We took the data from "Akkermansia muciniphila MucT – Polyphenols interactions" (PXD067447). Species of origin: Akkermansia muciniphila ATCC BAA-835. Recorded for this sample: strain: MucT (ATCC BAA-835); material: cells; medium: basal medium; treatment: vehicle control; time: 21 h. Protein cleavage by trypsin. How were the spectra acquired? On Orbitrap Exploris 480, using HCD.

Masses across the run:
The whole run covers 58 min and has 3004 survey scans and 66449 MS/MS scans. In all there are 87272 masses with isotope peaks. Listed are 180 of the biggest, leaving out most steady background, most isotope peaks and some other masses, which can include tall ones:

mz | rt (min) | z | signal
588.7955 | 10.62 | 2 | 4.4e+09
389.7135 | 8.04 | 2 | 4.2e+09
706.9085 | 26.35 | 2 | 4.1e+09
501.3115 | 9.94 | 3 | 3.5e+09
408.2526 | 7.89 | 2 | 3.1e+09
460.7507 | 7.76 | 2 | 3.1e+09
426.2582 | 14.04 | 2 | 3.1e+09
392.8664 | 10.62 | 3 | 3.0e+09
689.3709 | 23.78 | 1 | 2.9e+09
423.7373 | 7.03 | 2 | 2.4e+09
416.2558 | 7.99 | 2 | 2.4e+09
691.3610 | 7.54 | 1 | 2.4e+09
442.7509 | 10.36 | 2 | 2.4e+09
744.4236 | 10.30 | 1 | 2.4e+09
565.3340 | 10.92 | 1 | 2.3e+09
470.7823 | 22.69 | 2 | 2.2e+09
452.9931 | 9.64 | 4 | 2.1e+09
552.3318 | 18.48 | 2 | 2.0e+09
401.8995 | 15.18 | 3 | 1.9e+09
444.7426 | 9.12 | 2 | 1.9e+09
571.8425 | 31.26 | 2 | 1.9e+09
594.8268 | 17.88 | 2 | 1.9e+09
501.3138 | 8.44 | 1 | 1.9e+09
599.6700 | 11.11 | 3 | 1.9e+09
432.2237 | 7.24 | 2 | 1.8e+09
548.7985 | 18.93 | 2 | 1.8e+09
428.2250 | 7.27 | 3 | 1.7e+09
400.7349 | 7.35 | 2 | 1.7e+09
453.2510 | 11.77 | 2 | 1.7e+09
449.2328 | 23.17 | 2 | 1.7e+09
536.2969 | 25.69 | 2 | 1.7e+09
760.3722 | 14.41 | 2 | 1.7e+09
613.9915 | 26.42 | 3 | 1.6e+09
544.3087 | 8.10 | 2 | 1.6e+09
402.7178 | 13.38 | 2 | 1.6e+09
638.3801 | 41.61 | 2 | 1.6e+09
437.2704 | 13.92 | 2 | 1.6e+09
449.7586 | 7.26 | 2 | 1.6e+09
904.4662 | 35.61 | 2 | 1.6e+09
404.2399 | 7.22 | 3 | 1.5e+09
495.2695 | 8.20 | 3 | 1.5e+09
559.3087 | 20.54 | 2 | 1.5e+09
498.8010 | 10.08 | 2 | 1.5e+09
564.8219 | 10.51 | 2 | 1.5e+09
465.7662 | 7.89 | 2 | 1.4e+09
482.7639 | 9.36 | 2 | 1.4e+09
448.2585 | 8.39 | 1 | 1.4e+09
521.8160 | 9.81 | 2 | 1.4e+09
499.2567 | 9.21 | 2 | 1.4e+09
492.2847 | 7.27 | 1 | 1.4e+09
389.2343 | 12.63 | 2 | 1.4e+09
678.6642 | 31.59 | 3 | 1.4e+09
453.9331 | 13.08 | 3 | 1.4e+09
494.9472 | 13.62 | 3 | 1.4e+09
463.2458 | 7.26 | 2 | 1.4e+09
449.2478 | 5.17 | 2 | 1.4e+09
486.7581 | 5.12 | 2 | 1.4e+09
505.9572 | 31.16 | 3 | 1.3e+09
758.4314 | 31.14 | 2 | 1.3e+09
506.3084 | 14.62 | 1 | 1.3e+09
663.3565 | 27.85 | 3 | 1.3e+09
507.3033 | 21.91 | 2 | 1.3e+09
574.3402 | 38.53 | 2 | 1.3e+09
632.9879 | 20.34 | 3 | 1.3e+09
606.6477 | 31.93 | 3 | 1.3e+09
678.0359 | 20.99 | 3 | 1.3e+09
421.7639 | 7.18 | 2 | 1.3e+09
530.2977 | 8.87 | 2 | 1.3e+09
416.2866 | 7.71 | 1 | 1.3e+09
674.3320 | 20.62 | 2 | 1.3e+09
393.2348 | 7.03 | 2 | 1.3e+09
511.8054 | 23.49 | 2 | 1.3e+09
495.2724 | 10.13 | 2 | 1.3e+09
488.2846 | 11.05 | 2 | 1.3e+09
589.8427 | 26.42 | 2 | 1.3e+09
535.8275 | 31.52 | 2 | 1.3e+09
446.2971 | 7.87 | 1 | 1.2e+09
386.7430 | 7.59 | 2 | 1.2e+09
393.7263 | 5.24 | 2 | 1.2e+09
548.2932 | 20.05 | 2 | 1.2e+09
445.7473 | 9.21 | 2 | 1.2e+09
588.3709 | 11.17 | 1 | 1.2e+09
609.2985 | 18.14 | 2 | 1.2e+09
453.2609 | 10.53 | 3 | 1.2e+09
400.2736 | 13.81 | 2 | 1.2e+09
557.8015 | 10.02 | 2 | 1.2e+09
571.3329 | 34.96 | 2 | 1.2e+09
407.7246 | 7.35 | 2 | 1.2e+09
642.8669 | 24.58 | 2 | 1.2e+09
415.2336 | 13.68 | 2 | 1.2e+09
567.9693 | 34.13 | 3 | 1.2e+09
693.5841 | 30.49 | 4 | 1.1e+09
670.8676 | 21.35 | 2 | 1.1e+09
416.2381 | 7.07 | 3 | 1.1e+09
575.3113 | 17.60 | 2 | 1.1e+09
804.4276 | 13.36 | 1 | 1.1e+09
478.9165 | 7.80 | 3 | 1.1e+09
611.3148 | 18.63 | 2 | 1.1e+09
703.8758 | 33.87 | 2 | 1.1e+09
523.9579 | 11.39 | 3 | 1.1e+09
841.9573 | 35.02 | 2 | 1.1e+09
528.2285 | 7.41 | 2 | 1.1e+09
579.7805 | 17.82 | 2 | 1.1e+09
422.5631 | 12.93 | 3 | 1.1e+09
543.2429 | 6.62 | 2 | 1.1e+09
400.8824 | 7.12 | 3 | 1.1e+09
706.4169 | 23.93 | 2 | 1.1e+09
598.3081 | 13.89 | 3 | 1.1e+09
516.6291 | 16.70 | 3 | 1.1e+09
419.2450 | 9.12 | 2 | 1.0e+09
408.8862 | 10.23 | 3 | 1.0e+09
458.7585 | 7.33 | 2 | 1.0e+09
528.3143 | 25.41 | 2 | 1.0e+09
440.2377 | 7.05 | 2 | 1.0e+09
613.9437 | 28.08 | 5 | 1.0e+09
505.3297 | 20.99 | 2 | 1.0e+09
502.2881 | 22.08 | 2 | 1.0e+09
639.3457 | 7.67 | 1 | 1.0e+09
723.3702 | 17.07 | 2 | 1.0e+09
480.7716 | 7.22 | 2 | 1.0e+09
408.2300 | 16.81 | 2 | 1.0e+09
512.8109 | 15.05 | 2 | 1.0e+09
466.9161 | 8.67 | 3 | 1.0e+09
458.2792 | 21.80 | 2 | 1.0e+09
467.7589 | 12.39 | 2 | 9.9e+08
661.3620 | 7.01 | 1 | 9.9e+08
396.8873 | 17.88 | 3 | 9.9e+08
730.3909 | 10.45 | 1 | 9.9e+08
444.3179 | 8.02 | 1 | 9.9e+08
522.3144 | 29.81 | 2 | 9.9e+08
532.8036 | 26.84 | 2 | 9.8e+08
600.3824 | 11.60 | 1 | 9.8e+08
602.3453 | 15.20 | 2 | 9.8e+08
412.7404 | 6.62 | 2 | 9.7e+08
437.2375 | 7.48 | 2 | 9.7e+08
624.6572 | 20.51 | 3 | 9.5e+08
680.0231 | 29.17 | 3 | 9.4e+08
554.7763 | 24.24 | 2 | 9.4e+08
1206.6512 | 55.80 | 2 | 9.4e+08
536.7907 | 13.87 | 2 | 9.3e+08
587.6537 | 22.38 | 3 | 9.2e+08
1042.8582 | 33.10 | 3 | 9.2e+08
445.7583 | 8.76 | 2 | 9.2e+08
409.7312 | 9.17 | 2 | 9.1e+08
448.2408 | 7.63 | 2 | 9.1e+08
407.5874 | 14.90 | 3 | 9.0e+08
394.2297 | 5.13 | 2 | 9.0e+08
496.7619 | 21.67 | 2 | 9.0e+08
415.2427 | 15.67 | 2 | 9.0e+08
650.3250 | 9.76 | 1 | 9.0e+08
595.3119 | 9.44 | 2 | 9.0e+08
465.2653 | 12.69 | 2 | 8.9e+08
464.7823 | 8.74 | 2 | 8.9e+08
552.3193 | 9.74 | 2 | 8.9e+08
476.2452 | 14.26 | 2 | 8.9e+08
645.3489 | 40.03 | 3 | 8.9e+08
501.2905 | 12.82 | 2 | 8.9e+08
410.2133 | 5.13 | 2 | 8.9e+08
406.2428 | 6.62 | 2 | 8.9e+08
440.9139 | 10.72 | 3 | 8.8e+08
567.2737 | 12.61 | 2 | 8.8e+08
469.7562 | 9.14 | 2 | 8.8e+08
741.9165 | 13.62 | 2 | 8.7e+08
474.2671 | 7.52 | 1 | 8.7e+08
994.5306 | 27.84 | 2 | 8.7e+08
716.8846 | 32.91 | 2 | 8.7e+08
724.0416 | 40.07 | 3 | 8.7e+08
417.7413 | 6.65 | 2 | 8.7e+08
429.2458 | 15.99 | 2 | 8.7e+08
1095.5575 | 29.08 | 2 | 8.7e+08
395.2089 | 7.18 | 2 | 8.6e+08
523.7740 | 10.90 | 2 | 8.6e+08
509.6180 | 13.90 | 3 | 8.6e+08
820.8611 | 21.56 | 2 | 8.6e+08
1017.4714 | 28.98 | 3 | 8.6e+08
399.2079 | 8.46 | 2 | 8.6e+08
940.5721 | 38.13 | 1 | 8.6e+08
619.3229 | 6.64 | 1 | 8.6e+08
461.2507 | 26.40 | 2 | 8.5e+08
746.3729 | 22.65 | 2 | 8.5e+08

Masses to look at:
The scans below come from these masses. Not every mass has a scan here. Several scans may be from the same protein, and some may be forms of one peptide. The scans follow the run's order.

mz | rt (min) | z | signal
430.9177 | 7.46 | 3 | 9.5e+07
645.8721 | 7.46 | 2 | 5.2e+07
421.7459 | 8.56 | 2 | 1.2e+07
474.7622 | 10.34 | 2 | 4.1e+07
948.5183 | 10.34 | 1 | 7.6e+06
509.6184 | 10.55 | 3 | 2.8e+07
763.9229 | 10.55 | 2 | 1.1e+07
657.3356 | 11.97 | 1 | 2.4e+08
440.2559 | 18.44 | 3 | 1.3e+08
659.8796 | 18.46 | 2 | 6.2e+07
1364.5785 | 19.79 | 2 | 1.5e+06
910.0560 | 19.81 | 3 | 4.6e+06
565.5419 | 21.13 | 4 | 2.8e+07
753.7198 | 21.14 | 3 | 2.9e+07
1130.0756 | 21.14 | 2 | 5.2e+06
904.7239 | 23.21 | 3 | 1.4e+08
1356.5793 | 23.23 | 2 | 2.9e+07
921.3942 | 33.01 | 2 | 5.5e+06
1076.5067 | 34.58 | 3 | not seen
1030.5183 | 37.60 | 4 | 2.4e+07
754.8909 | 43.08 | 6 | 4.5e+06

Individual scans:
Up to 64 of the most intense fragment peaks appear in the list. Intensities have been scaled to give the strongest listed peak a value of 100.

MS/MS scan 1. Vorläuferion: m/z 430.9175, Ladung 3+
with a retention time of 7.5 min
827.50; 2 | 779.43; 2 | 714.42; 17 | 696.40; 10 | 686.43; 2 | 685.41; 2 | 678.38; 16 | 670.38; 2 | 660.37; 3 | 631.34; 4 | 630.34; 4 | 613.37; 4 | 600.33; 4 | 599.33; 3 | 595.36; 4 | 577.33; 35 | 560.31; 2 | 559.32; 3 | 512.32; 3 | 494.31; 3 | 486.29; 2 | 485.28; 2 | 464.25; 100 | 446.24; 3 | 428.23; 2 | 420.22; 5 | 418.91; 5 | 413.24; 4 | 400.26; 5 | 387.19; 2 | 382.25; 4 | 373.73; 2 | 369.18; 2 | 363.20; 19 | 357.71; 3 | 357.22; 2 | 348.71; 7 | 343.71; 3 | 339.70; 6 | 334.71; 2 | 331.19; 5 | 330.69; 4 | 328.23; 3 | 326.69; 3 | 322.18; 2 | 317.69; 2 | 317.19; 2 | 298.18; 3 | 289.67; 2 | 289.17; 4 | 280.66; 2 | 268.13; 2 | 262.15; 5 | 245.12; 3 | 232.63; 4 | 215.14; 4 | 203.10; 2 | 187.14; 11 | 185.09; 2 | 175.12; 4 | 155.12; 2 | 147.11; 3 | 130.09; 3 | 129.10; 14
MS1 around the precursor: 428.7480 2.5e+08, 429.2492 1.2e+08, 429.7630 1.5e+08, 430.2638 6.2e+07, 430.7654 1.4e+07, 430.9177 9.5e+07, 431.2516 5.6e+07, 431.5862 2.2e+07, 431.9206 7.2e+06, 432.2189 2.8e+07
Top candidate: KKAPSTTITTSR, probability 0.99
Marked peaks: 129.10 b2^2; 175.12 y1; 185.09 int. PS; 187.14 int. TI-CO; 203.10 int. TT; 215.14 int. TI; 232.63 y4^2; 245.12 y2-NH3; 262.15 y2; 298.18 b6-H2O^2; 328.23 b3; 330.69 y6-H2O^2; 348.71 b7-H2O^2; 357.71 b7^2; 363.20 y3; 387.19 int. PSTT; 446.24 y4-H2O; 464.25 y4; 494.31 b5-H2O; 512.32 b5; 559.32 y5-H2O; 560.31 y5-NH3; 577.33 y5; 595.36 b6-H2O; 613.37 b6; 660.37 y6-H2O; 678.38 y6; 696.40 b7-H2O; 714.42 b7; 779.43 y7; 827.50 b8

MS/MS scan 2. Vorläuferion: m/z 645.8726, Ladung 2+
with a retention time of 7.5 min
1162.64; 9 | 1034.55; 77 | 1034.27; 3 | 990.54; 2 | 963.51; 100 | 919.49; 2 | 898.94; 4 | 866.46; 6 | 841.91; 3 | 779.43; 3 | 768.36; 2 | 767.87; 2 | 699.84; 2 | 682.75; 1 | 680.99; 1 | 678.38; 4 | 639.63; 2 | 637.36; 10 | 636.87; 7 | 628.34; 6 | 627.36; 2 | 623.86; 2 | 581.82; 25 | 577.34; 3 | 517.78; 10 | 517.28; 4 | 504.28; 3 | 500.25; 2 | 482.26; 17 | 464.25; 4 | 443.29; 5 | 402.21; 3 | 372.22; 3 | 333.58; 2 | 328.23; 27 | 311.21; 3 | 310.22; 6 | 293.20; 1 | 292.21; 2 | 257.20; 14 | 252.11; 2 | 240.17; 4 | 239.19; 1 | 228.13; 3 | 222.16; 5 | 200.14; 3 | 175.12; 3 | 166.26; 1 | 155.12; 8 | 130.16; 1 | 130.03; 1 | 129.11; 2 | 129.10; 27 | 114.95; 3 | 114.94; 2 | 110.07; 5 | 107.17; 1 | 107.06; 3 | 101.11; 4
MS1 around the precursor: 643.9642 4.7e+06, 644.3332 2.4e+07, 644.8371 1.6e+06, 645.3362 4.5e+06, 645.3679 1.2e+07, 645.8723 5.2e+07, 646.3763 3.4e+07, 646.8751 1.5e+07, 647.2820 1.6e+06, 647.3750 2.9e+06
Same neutral mass as scan 1, in a different charge state and at about the same time. Recurring here: scan 1's b3, y1, y4, y5, y6 and y7.
Top candidate: KKAPSTTITTSR, probability 0.99
Marked peaks: 101.11 a1; 129.11 Imm-R; 175.12 y1; 200.14 int. KA; 239.19 b2-H2O; 240.17 b2-NH3; 257.20 b2; 310.22 b3-H2O; 311.21 b3-NH3; 328.23 b3; 464.25 y4; 482.26 y9^2; 517.78 y10^2; 577.34 y5; 581.82 y11^2; 636.87 prec-H2O^2; 637.36 prec-NH3^2; 678.38 y6; 779.43 y7; 866.46 y8; 963.51 y9; 1034.55 y10; 1162.64 y11

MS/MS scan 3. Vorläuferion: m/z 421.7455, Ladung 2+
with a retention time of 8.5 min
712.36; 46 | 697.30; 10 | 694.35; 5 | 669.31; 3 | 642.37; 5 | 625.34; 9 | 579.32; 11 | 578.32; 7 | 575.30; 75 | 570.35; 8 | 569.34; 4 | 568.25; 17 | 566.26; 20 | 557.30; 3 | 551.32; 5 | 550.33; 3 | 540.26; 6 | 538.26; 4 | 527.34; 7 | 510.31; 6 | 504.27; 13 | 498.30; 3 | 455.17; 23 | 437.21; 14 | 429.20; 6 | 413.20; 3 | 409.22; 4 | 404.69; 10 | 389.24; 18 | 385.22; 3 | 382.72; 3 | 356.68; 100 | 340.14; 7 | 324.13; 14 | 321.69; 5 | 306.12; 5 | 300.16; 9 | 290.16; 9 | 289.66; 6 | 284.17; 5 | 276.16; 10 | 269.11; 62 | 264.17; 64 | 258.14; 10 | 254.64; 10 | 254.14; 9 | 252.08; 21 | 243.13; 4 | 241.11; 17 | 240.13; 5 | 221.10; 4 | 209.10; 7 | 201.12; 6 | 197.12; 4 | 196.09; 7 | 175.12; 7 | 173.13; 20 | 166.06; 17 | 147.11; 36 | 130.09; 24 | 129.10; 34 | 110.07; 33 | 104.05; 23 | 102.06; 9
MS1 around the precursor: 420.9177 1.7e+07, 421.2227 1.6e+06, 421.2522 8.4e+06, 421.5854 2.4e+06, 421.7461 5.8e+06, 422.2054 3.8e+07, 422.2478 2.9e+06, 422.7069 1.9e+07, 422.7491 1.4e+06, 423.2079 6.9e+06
Top candidate: TVDPVRR, probability 0.30
Marked peaks: 173.13 a2; 175.12 y1; 201.12 b2; 264.17 y4^2; 321.69 y5^2; 413.20 b4; 510.31 y4-NH3; 527.34 y4; 625.34 y5-NH3; 642.37 y5

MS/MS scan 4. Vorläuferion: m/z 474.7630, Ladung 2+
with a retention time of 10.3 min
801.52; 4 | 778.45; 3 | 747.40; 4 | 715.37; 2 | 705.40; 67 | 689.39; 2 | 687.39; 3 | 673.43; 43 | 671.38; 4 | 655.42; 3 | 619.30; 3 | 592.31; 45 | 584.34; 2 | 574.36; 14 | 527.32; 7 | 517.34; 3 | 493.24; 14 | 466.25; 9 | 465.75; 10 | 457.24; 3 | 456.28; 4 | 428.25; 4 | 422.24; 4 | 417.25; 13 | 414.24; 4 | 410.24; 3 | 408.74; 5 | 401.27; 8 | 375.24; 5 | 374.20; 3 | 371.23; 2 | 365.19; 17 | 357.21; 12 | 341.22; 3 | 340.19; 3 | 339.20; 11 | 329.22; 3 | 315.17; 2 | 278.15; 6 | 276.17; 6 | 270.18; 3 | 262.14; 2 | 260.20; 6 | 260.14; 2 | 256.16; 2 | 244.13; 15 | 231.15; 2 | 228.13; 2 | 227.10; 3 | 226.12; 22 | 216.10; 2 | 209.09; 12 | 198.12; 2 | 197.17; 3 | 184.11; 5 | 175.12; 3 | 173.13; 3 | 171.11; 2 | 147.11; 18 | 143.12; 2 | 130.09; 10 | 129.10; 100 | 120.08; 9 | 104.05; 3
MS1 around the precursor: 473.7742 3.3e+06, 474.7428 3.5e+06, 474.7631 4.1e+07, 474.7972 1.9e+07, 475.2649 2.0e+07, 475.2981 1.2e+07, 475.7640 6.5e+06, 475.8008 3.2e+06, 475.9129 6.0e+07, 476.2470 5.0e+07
Top candidate: DKLVQSMK, probability 0.99
Marked peaks: 104.05 Imm-M; 129.10 y1-H2O; 130.09 y1-NH3; 147.11 y1; 216.10 int. QS; 226.12 b2-H2O; 227.10 b2-NH3; 228.13 int. VQ; 244.13 b2; 260.14 y2-H2O; 278.15 y2; 315.17 int. VQS; 329.22 a3; 339.20 b3-H2O; 340.19 b3-NH3; 341.22 int. LVQ; 357.21 b3; 365.19 y3; 408.74 y7-NH3^2; 417.25 y7^2; 428.25 int. LVQS; 456.28 b4; 465.75 prec-H2O^2; 466.25 prec-NH3^2; 493.24 y4; 584.34 b5; 592.31 y5; 671.38 b6; 687.39 y6-H2O; 705.40 y6

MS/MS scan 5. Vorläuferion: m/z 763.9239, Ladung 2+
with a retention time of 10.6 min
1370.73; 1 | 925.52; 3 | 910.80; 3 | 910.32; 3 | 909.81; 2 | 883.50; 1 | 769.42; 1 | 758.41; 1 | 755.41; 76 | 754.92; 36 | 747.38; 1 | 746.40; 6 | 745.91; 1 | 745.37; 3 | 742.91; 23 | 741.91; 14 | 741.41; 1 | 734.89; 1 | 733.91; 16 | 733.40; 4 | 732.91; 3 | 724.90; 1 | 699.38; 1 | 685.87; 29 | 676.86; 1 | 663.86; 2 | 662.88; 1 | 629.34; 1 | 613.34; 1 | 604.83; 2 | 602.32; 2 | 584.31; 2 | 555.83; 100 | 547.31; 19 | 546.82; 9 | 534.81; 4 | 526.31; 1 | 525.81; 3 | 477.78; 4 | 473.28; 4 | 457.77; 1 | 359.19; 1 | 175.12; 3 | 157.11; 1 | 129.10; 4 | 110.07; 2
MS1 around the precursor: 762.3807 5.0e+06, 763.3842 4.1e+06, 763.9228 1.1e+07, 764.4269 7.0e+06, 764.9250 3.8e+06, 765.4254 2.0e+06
Top candidate: TTVDPVRREQGIR, probability 0.99
Marked peaks: 157.11 y1-H2O; 175.12 y1; 457.77 y7^2; 473.28 y4; 546.82 y9-H2O^2; 547.31 y9-NH3^2; 555.83 y9^2; 584.31 y5-H2O; 602.32 y5; 604.83 y10-NH3^2; 613.34 y10^2; 662.88 y11^2; 676.86 b12^2; 741.41 y6-NH3; 754.92 prec-H2O^2; 755.41 prec-NH3^2; 769.42 b7; 925.52 b8

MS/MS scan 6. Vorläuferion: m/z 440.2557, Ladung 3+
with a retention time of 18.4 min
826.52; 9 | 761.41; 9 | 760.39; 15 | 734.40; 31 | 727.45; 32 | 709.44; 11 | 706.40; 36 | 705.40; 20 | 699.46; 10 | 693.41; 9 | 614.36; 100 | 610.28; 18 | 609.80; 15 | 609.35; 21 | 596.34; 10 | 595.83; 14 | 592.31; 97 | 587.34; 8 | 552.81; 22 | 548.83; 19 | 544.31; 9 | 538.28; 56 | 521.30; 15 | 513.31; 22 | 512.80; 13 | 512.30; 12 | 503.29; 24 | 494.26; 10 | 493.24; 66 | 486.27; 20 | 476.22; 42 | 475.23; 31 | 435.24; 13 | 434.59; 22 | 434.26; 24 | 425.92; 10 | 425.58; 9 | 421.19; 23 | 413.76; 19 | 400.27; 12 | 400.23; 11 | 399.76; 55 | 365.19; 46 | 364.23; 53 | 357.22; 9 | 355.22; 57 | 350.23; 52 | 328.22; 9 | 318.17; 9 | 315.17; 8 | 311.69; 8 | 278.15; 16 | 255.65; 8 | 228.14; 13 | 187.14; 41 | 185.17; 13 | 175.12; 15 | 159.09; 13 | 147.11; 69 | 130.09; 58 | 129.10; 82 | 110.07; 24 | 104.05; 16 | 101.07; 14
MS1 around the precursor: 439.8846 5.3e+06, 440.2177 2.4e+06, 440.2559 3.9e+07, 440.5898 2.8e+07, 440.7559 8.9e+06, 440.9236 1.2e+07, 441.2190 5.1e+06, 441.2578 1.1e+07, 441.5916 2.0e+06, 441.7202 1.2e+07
Relative to scan 4, the neutral mass is about 370.23 Da heavier. Shared peaks include scan 4's y1, y2, y3, y4, y5 and y6. Shifted by that mass: that scan's b2 to 614.36 (b5 here), b3 to 727.45 (b6 here), b4 to 826.52 (b7 here).
Top candidate: TLRDKLVQSMK, probability 0.99
Marked peaks: 101.07 Imm-Q; 104.05 Imm-M; 129.10 y1-H2O; 130.09 y1-NH3; 147.11 y1; 187.14 a2; 228.14 int. VQ; 278.15 y2; 315.17 int. VQS; 355.22 b6-H2O^2; 364.23 b6^2; 365.19 y3; 400.23 int. RDK; 413.76 b7^2; 475.23 y4-H2O; 476.22 y4-NH3; 486.27 b4; 493.24 y4; 512.30 b9-H2O^2; 512.80 b9-H2O^2 13C; 513.31 int. LRDK; 521.30 b9^2; 552.81 y9^2; 592.31 y5; 609.35 y10^2; 614.36 b5; 705.40 y6; 709.44 b6-H2O; 727.45 b6; 826.52 b7

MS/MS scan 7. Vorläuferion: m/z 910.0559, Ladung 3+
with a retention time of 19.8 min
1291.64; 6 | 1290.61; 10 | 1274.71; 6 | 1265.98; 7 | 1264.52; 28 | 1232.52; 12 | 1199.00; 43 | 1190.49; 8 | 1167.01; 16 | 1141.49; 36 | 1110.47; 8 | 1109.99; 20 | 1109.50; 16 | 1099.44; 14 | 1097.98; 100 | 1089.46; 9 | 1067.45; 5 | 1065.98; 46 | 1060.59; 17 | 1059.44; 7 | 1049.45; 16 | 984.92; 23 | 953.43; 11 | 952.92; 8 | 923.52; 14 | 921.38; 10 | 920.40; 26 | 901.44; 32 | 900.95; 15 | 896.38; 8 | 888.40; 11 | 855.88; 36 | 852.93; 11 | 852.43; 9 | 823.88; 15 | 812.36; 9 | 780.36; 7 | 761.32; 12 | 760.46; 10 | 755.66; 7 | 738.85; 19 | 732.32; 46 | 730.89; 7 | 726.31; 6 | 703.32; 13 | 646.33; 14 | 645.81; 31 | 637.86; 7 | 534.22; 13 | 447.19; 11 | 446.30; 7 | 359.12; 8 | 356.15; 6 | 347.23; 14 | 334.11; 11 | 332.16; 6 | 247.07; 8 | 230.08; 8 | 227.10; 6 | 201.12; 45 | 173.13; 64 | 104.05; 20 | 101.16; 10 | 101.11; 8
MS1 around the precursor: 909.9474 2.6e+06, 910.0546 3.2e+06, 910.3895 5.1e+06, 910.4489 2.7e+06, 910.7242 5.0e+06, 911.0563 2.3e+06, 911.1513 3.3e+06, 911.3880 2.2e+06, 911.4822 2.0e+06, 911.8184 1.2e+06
Top candidate: SLMDSPEEESM[Oxidation]ADGSSSSSAPRPAMR, probability 0.90
Marked peaks: 104.05 Imm-M; 173.13 a2; 201.12 b2; 227.10 int. PE; 247.07 int. MD; 332.16 b3; 334.11 int. MDS; 356.15 int. PEE; 447.19 b4; 534.22 b5; 645.81 y13^2; 703.32 y14^2; 738.85 y15^2; 780.36 y16-CH4SO^2; 812.36 y16^2; 823.88 y17-CH4SO^2; 855.88 y17^2; 888.40 y18-CH4SO^2; 920.40 y18^2; 952.92 y19-CH4SO^2; 953.43 y19-CH4SO^2 13C; 984.92 y19^2; 1049.45 y20^2; 1065.98 y21-CH4SO^2; 1089.46 y21-NH3^2; 1097.98 y21^2; 1141.49 y22^2; 1167.01 y23-CH4SO^2; 1190.49 y23-NH3^2; 1199.00 y23^2; 1232.52 y24-CH4SO^2; 1264.52 y24^2; 1290.61 y13

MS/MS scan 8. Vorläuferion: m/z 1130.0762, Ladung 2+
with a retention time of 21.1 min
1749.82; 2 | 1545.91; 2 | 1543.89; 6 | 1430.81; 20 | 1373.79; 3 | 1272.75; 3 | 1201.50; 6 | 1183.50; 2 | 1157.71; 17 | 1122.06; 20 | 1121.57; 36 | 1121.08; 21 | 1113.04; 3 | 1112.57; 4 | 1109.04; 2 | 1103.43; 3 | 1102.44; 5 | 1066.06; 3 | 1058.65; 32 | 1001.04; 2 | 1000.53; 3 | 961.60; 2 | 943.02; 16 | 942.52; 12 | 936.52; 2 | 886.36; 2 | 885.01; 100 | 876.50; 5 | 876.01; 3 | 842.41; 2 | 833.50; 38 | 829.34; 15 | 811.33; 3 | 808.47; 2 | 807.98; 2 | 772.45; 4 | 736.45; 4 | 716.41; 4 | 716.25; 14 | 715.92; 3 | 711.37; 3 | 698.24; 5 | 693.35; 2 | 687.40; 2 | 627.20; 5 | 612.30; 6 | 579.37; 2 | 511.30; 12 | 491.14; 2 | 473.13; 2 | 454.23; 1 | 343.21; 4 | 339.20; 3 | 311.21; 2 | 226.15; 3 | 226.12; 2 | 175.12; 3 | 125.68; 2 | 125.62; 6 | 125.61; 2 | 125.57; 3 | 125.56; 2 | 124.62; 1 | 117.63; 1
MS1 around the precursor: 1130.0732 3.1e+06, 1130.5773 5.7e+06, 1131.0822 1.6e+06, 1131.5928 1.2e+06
Top candidate: EMDDPGAIGTDVPKPPKPAPAR, probability 0.99
Marked peaks: 175.12 y1; 226.12 int. PGA; 226.15 int. PK; 339.20 int. PGAI; 343.21 y3; 473.13 b4-H2O; 491.14 b4; 511.30 y5; 579.37 y11^2; 627.20 b6-H2O; 687.40 y13^2; 698.24 b7-H2O; 715.92 y14^2; 716.25 b7; 736.45 y7; 772.45 y15^2; 807.98 y16^2; 811.33 b8-H2O; 829.34 b8; 833.50 y8; 876.01 y18-H2O^2; 876.50 y18-NH3^2; 885.01 y18^2; 886.36 b9; 942.52 y19^2; 943.02 y19^2 13C; 961.60 y9; 1058.65 y10; 1102.44 b11; 1121.08 prec-H2O^2; 1121.57 prec-NH3^2; 1157.71 y11; 1183.50 b12-H2O; 1201.50 b12; 1272.75 y12; 1373.79 y13; 1430.81 y14; 1543.89 y15

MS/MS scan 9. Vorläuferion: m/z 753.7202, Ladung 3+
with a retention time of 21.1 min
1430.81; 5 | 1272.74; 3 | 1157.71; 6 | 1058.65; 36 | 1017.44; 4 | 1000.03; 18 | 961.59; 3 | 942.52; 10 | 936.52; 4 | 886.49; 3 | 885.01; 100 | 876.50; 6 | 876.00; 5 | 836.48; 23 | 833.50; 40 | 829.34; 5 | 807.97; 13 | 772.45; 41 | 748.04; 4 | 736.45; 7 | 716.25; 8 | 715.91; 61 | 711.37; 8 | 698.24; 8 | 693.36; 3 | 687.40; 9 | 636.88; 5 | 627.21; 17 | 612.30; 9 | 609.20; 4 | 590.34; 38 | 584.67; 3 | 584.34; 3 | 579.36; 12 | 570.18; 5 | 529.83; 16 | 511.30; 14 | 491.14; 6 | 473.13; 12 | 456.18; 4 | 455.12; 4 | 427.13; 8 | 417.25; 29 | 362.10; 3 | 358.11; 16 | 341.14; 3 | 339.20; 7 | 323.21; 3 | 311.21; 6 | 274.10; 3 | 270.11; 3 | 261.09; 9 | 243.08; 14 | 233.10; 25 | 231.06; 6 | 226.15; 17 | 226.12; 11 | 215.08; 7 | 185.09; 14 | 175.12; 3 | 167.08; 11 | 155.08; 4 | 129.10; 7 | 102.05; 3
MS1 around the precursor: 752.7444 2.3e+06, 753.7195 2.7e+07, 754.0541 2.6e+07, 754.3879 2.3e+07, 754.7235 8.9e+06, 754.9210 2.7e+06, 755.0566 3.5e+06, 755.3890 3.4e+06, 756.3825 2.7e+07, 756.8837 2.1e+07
The same neutral mass as scan 8, in a different charge state and at about the same time. Shared peaks include scan 8's y12, y13^2, y14, y14^2, y15^2, y16^2, y18^2 and y19^2.
Top candidate: EMDDPGAIGTDVPKPPKPAPAR, probability 0.99
Marked peaks: 102.05 a1; 155.08 int. PG; 175.12 y1; 226.12 int. PGA; 226.15 int. PK; 231.06 int. DD; 233.10 a2; 243.08 b2-H2O; 261.09 b2; 270.11 int. DPG; 274.10 int. GTD; 323.21 int. PKP; 339.20 int. PGAI; 341.14 int. DPGA; 358.11 b3-H2O; 362.10 int. MDD; 417.25 y8^2; 473.13 b4-H2O; 491.14 b4; 511.30 y5; 529.83 y10^2; 570.18 b5-H2O; 579.36 y11^2; 627.21 b6-H2O; 636.88 y12^2; 687.40 y13^2; 698.24 b7-H2O; 715.91 y14^2; 716.25 b7; 736.45 y7; 748.04 prec-NH3^3; 772.45 y15^2; 807.97 y16^2; 829.34 b8; 833.50 y8; 836.48 y17^2; 876.00 y18-H2O^2; 876.50 y18-NH3^2; 885.01 y18^2; 942.52 y19^2; 961.59 y9; 1000.03 y20^2; 1058.65 y10; 1157.71 y11; 1272.74 y12; 1430.81 y14

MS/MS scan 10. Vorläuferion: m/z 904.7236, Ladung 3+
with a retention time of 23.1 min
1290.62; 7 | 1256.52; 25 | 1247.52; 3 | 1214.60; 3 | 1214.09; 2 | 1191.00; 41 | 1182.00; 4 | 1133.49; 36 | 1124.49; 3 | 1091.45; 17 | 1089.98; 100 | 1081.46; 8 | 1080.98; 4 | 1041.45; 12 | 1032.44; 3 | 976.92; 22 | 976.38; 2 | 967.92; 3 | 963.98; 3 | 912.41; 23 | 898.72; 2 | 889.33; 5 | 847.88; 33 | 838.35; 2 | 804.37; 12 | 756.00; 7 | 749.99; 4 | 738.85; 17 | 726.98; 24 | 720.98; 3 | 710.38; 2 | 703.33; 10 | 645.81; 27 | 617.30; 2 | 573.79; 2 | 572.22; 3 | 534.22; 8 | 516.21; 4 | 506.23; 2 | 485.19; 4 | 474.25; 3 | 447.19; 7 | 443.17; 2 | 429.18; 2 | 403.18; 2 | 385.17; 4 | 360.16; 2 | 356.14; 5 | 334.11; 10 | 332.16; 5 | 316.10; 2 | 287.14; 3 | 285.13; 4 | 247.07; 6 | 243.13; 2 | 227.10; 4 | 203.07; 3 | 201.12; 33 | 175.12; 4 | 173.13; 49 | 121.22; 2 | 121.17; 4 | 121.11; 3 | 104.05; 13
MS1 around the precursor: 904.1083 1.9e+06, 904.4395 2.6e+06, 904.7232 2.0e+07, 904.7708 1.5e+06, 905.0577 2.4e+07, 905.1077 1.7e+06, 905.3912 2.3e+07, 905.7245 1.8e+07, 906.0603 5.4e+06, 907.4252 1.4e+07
Relative to scan 7, the neutral mass is about 16.00 Da lighter. Recurring here: that scan's b2, b3, b4, b5, y13, y13^2, y14^2 and y15^2. Moved by the same mass, divided by the ion's charge: scan 7's y16^2 to 804.37, y17^2 to 847.88, y18^2 to 912.41, y19^2 to 976.92, y20^2 to 1041.45.
Top candidate: SLMDSPEEESMADGSSSSSAPRPAMR, probability 0.99
Marked peaks: 104.05 Imm-M; 173.13 a2; 175.12 y1; 201.12 b2; 203.07 int. DS; 227.10 int. PE; 247.07 int. MD; 316.10 int. MDS-H2O; 332.16 b3; 334.11 int. MDS; 356.14 int. PEE; 360.16 int. LMD; 429.18 b4-H2O; 443.17 int. SPEE; 447.19 b4; 474.25 y4; 485.19 int. PEEE; 506.23 a5; 516.21 b5-H2O; 534.22 b5; 572.22 int. PEEES; 573.79 y11^2; 617.30 y12^2; 645.81 y13^2; 703.33 y14^2; 710.38 y6-NH3; 738.85 y15^2; 804.37 y16^2; 847.88 y17^2; 898.72 prec-H2O^3; 912.41 y18^2; 967.92 y19-H2O^2; 976.92 y19^2; 1032.44 y20-H2O^2; 1041.45 y20^2; 1081.46 y21-NH3^2; 1089.98 y21^2; 1124.49 y22-H2O^2; 1133.49 y22^2; 1182.00 y23-H2O^2; 1191.00 y23^2; 1247.52 y24-H2O^2; 1256.52 y24^2; 1290.62 y13

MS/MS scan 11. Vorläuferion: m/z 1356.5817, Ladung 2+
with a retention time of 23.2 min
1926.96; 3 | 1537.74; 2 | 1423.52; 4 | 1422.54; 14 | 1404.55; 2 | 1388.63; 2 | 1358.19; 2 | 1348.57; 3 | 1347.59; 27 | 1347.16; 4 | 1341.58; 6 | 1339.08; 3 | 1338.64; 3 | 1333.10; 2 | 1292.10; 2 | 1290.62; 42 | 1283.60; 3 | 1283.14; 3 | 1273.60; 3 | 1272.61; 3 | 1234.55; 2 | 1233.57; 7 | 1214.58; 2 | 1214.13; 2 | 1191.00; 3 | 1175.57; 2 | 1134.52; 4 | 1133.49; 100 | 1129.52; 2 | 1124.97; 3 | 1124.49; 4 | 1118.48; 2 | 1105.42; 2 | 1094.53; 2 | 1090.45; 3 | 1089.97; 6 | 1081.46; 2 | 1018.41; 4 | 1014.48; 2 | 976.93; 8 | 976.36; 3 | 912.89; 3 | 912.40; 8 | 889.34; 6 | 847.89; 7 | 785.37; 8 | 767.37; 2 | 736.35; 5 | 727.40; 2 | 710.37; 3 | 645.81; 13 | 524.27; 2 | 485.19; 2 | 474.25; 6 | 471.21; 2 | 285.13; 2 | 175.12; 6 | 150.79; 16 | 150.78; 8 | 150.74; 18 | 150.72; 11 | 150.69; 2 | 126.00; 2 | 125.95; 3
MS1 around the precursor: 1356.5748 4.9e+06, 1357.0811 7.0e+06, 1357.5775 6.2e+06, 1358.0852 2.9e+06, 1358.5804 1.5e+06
The same neutral mass as scan 10, at another charge and at about the same time. The peaks in common include that scan's y13, y13^2, y17^2, y18^2, y19^2, y21^2, y22^2 and y23^2.
Top candidate: SLMDSPEEESMADGSSSSSAPRPAMR, probability 0.90
Marked peaks: 175.12 y1; 474.25 y4; 485.19 int. PEEE; 645.81 y13^2; 710.37 y6-NH3; 727.40 y6; 847.89 y17^2; 912.40 y18^2; 976.93 y19^2; 1018.41 b9; 1081.46 y21-NH3^2; 1089.97 y21^2; 1105.42 b10; 1124.49 y22-H2O^2; 1124.97 y22-NH3^2; 1133.49 y22^2; 1191.00 y23^2; 1272.61 y13-H2O; 1273.60 y13-NH3; 1290.62 y13; 1347.59 prec-H2O^2; 1388.63 y14-NH3; 1422.54 b13

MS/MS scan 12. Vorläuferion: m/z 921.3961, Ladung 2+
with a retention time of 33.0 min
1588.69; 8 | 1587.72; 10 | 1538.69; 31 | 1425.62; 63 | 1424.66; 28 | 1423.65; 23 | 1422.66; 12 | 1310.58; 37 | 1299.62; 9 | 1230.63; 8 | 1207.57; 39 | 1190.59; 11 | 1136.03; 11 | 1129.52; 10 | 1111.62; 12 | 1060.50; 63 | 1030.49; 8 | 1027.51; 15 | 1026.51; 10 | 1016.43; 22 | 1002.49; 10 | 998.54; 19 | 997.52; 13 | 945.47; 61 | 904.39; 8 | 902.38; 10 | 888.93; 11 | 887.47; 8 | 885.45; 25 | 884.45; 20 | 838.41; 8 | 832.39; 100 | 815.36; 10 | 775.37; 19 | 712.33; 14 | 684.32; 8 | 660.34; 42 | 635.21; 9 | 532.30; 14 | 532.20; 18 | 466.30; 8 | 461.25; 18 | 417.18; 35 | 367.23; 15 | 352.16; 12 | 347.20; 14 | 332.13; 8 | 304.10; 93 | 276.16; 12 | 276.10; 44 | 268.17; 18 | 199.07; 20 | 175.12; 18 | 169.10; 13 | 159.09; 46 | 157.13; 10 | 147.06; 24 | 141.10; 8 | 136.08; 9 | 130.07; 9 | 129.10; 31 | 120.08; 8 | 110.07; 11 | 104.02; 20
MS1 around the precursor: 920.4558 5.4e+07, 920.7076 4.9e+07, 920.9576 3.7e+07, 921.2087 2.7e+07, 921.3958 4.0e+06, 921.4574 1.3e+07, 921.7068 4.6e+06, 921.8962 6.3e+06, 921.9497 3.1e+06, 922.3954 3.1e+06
Top candidate: C[Propionamide]ELDCFDLGDQANATR, probability 0.70
Marked peaks: 120.08 Imm-F; 147.06 a1; 175.12 y1; 276.10 a2; 276.16 y2; 304.10 b2; 332.13 int. LDC; 347.20 y3; 417.18 b3; 461.25 y4; 635.21 b5; 660.34 y6; 775.37 y7; 815.36 y8-NH3; 832.39 y8; 945.47 y9; 1060.50 y10; 1207.57 y11; 1310.58 y12; 1538.69 y14

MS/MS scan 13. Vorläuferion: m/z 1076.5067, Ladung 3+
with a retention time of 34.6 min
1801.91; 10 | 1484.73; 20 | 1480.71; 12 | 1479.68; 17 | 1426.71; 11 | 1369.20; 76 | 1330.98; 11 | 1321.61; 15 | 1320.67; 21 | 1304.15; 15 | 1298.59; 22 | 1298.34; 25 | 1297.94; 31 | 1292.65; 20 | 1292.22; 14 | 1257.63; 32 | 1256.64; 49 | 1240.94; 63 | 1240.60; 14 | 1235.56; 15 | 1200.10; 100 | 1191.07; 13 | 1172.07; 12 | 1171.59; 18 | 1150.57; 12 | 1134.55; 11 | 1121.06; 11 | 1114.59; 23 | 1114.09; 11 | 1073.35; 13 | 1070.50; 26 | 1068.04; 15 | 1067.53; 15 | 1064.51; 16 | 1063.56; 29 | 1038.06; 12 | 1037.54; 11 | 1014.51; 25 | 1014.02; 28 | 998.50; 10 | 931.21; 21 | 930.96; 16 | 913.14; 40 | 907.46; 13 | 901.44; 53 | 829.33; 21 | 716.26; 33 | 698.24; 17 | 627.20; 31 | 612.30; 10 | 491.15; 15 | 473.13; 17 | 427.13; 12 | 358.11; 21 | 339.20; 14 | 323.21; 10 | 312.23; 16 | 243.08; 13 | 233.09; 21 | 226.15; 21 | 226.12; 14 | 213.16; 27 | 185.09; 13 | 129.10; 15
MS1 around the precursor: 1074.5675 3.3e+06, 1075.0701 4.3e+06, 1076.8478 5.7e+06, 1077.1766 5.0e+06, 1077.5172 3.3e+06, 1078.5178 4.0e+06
Relative to scan 9, the neutral mass is about 968.36 Da heavier. The peaks in common include scan 9's b4, b7 and b8. Moved by the same mass, divided by the ion's charge: scan 9's y5 to 1479.68 (y13 here), y8^2 to 901.44 (y16^2 here), y10^2 to 1014.02 (y18^2 here), y11^2 to 1063.56 (y19^2 here), y13^2 to 1171.59 (y21^2 here).
Top candidate: EMDDPGAIGTDVPKPPKPAPARSDDFFEDI, probability 0.90
Marked peaks: 226.12 int. PGA; 226.15 int. PK; 233.09 a2; 243.08 b2-H2O; 323.21 int. PKP; 339.20 int. PGAI; 358.11 b3-H2O; 473.13 b4-H2O; 491.15 b4; 627.20 b6-H2O; 698.24 b7-H2O; 716.26 b7; 829.33 b8; 901.44 y16^2; 998.50 b20-H2O^2; 1014.02 y18^2; 1063.56 y19^2; 1070.50 prec-H2O^3; 1121.06 b22^2; 1171.59 y21^2; 1200.10 y22^2; 1256.64 y23^2; 1320.67 y25^2; 1369.20 y26^2; 1426.71 b27^2; 1479.68 y13; 1801.91 y16

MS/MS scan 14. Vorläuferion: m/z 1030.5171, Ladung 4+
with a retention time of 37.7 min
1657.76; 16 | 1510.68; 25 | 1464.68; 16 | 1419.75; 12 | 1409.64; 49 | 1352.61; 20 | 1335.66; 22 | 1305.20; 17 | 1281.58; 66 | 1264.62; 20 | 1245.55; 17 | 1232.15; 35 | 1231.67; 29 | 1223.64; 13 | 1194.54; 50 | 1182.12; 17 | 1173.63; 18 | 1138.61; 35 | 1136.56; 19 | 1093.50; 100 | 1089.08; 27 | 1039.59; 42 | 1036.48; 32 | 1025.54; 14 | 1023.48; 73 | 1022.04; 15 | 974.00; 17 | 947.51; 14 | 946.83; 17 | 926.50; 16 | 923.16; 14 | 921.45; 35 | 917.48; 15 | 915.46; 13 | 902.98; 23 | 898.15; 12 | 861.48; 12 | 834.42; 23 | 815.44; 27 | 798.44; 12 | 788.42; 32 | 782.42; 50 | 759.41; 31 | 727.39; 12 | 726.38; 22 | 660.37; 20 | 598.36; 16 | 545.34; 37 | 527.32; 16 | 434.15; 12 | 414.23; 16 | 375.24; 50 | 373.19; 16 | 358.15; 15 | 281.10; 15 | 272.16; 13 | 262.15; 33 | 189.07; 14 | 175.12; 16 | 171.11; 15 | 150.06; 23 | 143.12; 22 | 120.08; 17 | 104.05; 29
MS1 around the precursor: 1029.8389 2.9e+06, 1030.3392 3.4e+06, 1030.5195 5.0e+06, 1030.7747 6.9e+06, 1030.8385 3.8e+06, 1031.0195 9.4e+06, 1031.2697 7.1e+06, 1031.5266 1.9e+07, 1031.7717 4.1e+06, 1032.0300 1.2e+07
Top candidate: no peptide assigned

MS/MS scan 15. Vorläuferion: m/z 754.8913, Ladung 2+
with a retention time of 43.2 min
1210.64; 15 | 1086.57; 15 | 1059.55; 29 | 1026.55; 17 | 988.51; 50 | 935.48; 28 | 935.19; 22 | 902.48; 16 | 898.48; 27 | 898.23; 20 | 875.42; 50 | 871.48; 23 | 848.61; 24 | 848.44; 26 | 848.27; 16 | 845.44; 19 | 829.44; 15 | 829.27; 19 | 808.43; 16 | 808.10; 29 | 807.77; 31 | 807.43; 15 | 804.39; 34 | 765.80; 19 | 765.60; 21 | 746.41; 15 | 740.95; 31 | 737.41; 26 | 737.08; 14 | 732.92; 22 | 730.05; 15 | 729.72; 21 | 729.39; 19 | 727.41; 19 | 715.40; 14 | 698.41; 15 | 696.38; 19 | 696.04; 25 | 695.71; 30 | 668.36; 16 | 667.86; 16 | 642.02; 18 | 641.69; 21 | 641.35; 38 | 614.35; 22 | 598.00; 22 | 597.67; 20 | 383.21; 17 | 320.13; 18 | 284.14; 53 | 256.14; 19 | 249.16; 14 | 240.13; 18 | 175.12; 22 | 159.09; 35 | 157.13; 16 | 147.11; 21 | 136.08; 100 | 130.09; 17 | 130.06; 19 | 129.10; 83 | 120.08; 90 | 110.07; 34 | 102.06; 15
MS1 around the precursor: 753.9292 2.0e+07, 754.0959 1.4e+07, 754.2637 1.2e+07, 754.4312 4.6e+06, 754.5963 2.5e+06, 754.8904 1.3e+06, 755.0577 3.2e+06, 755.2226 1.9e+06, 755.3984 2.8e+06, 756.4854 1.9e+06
Top candidate: unassigned

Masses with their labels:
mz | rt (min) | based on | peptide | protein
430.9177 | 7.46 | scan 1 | KKAPSTTITTSR | Uncharacterized protein (B2UNK8)
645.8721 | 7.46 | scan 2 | KKAPSTTITTSR | Uncharacterized protein (B2UNK8)
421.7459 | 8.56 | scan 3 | TVDPVRR (only a guess) | Uncharacterized protein (B2UNK8), if the peptide is right
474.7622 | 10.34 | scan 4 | DKLVQSMK | Uncharacterized protein (B2UNK8)
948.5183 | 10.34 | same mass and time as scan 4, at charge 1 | DKLVQSMK | Uncharacterized protein (B2UNK8)
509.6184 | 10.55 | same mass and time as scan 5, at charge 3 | TTVDPVRREQGIR | Uncharacterized protein (B2UNK8)
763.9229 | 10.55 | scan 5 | TTVDPVRREQGIR | Uncharacterized protein (B2UNK8)
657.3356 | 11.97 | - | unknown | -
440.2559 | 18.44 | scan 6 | TLRDKLVQSMK | Uncharacterized protein (B2UNK8)
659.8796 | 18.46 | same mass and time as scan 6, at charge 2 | TLRDKLVQSMK | Uncharacterized protein (B2UNK8)
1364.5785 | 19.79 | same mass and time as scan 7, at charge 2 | SLMDSPEEESM[Oxidation]ADGSSSSSAPRPAMR | Uncharacterized protein (B2UNK8)
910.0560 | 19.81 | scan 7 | SLMDSPEEESM[Oxidation]ADGSSSSSAPRPAMR | Uncharacterized protein (B2UNK8)
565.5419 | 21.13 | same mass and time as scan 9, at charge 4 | EMDDPGAIGTDVPKPPKPAPAR | Uncharacterized protein (B2UNK8)
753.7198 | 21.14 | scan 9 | EMDDPGAIGTDVPKPPKPAPAR | Uncharacterized protein (B2UNK8)
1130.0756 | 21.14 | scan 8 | EMDDPGAIGTDVPKPPKPAPAR | Uncharacterized protein (B2UNK8)
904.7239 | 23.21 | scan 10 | SLMDSPEEESMADGSSSSSAPRPAMR | Uncharacterized protein (B2UNK8)
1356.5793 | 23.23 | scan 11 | SLMDSPEEESMADGSSSSSAPRPAMR | Uncharacterized protein (B2UNK8)
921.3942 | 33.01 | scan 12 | C[Propionamide]ELDCFDLGDQANATR (uncertain) | Uncharacterized protein (B2UNK8), if the peptide is right
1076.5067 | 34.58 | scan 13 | EMDDPGAIGTDVPKPPKPAPARSDDFFEDI | Uncharacterized protein (B2UNK8)
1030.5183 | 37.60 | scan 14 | unknown | -
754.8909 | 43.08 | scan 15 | unknown | -

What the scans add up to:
- Scans 1, 2, 4, 5, 6, 7, 8, 9, 10, 11 and 13: 7 peptides of Uncharacterized protein (Amuc_1910, B2UNK8). These scans cover residues 332-381 and 385-426 of its 426 residues. Scans 3 and 12 may belong here too.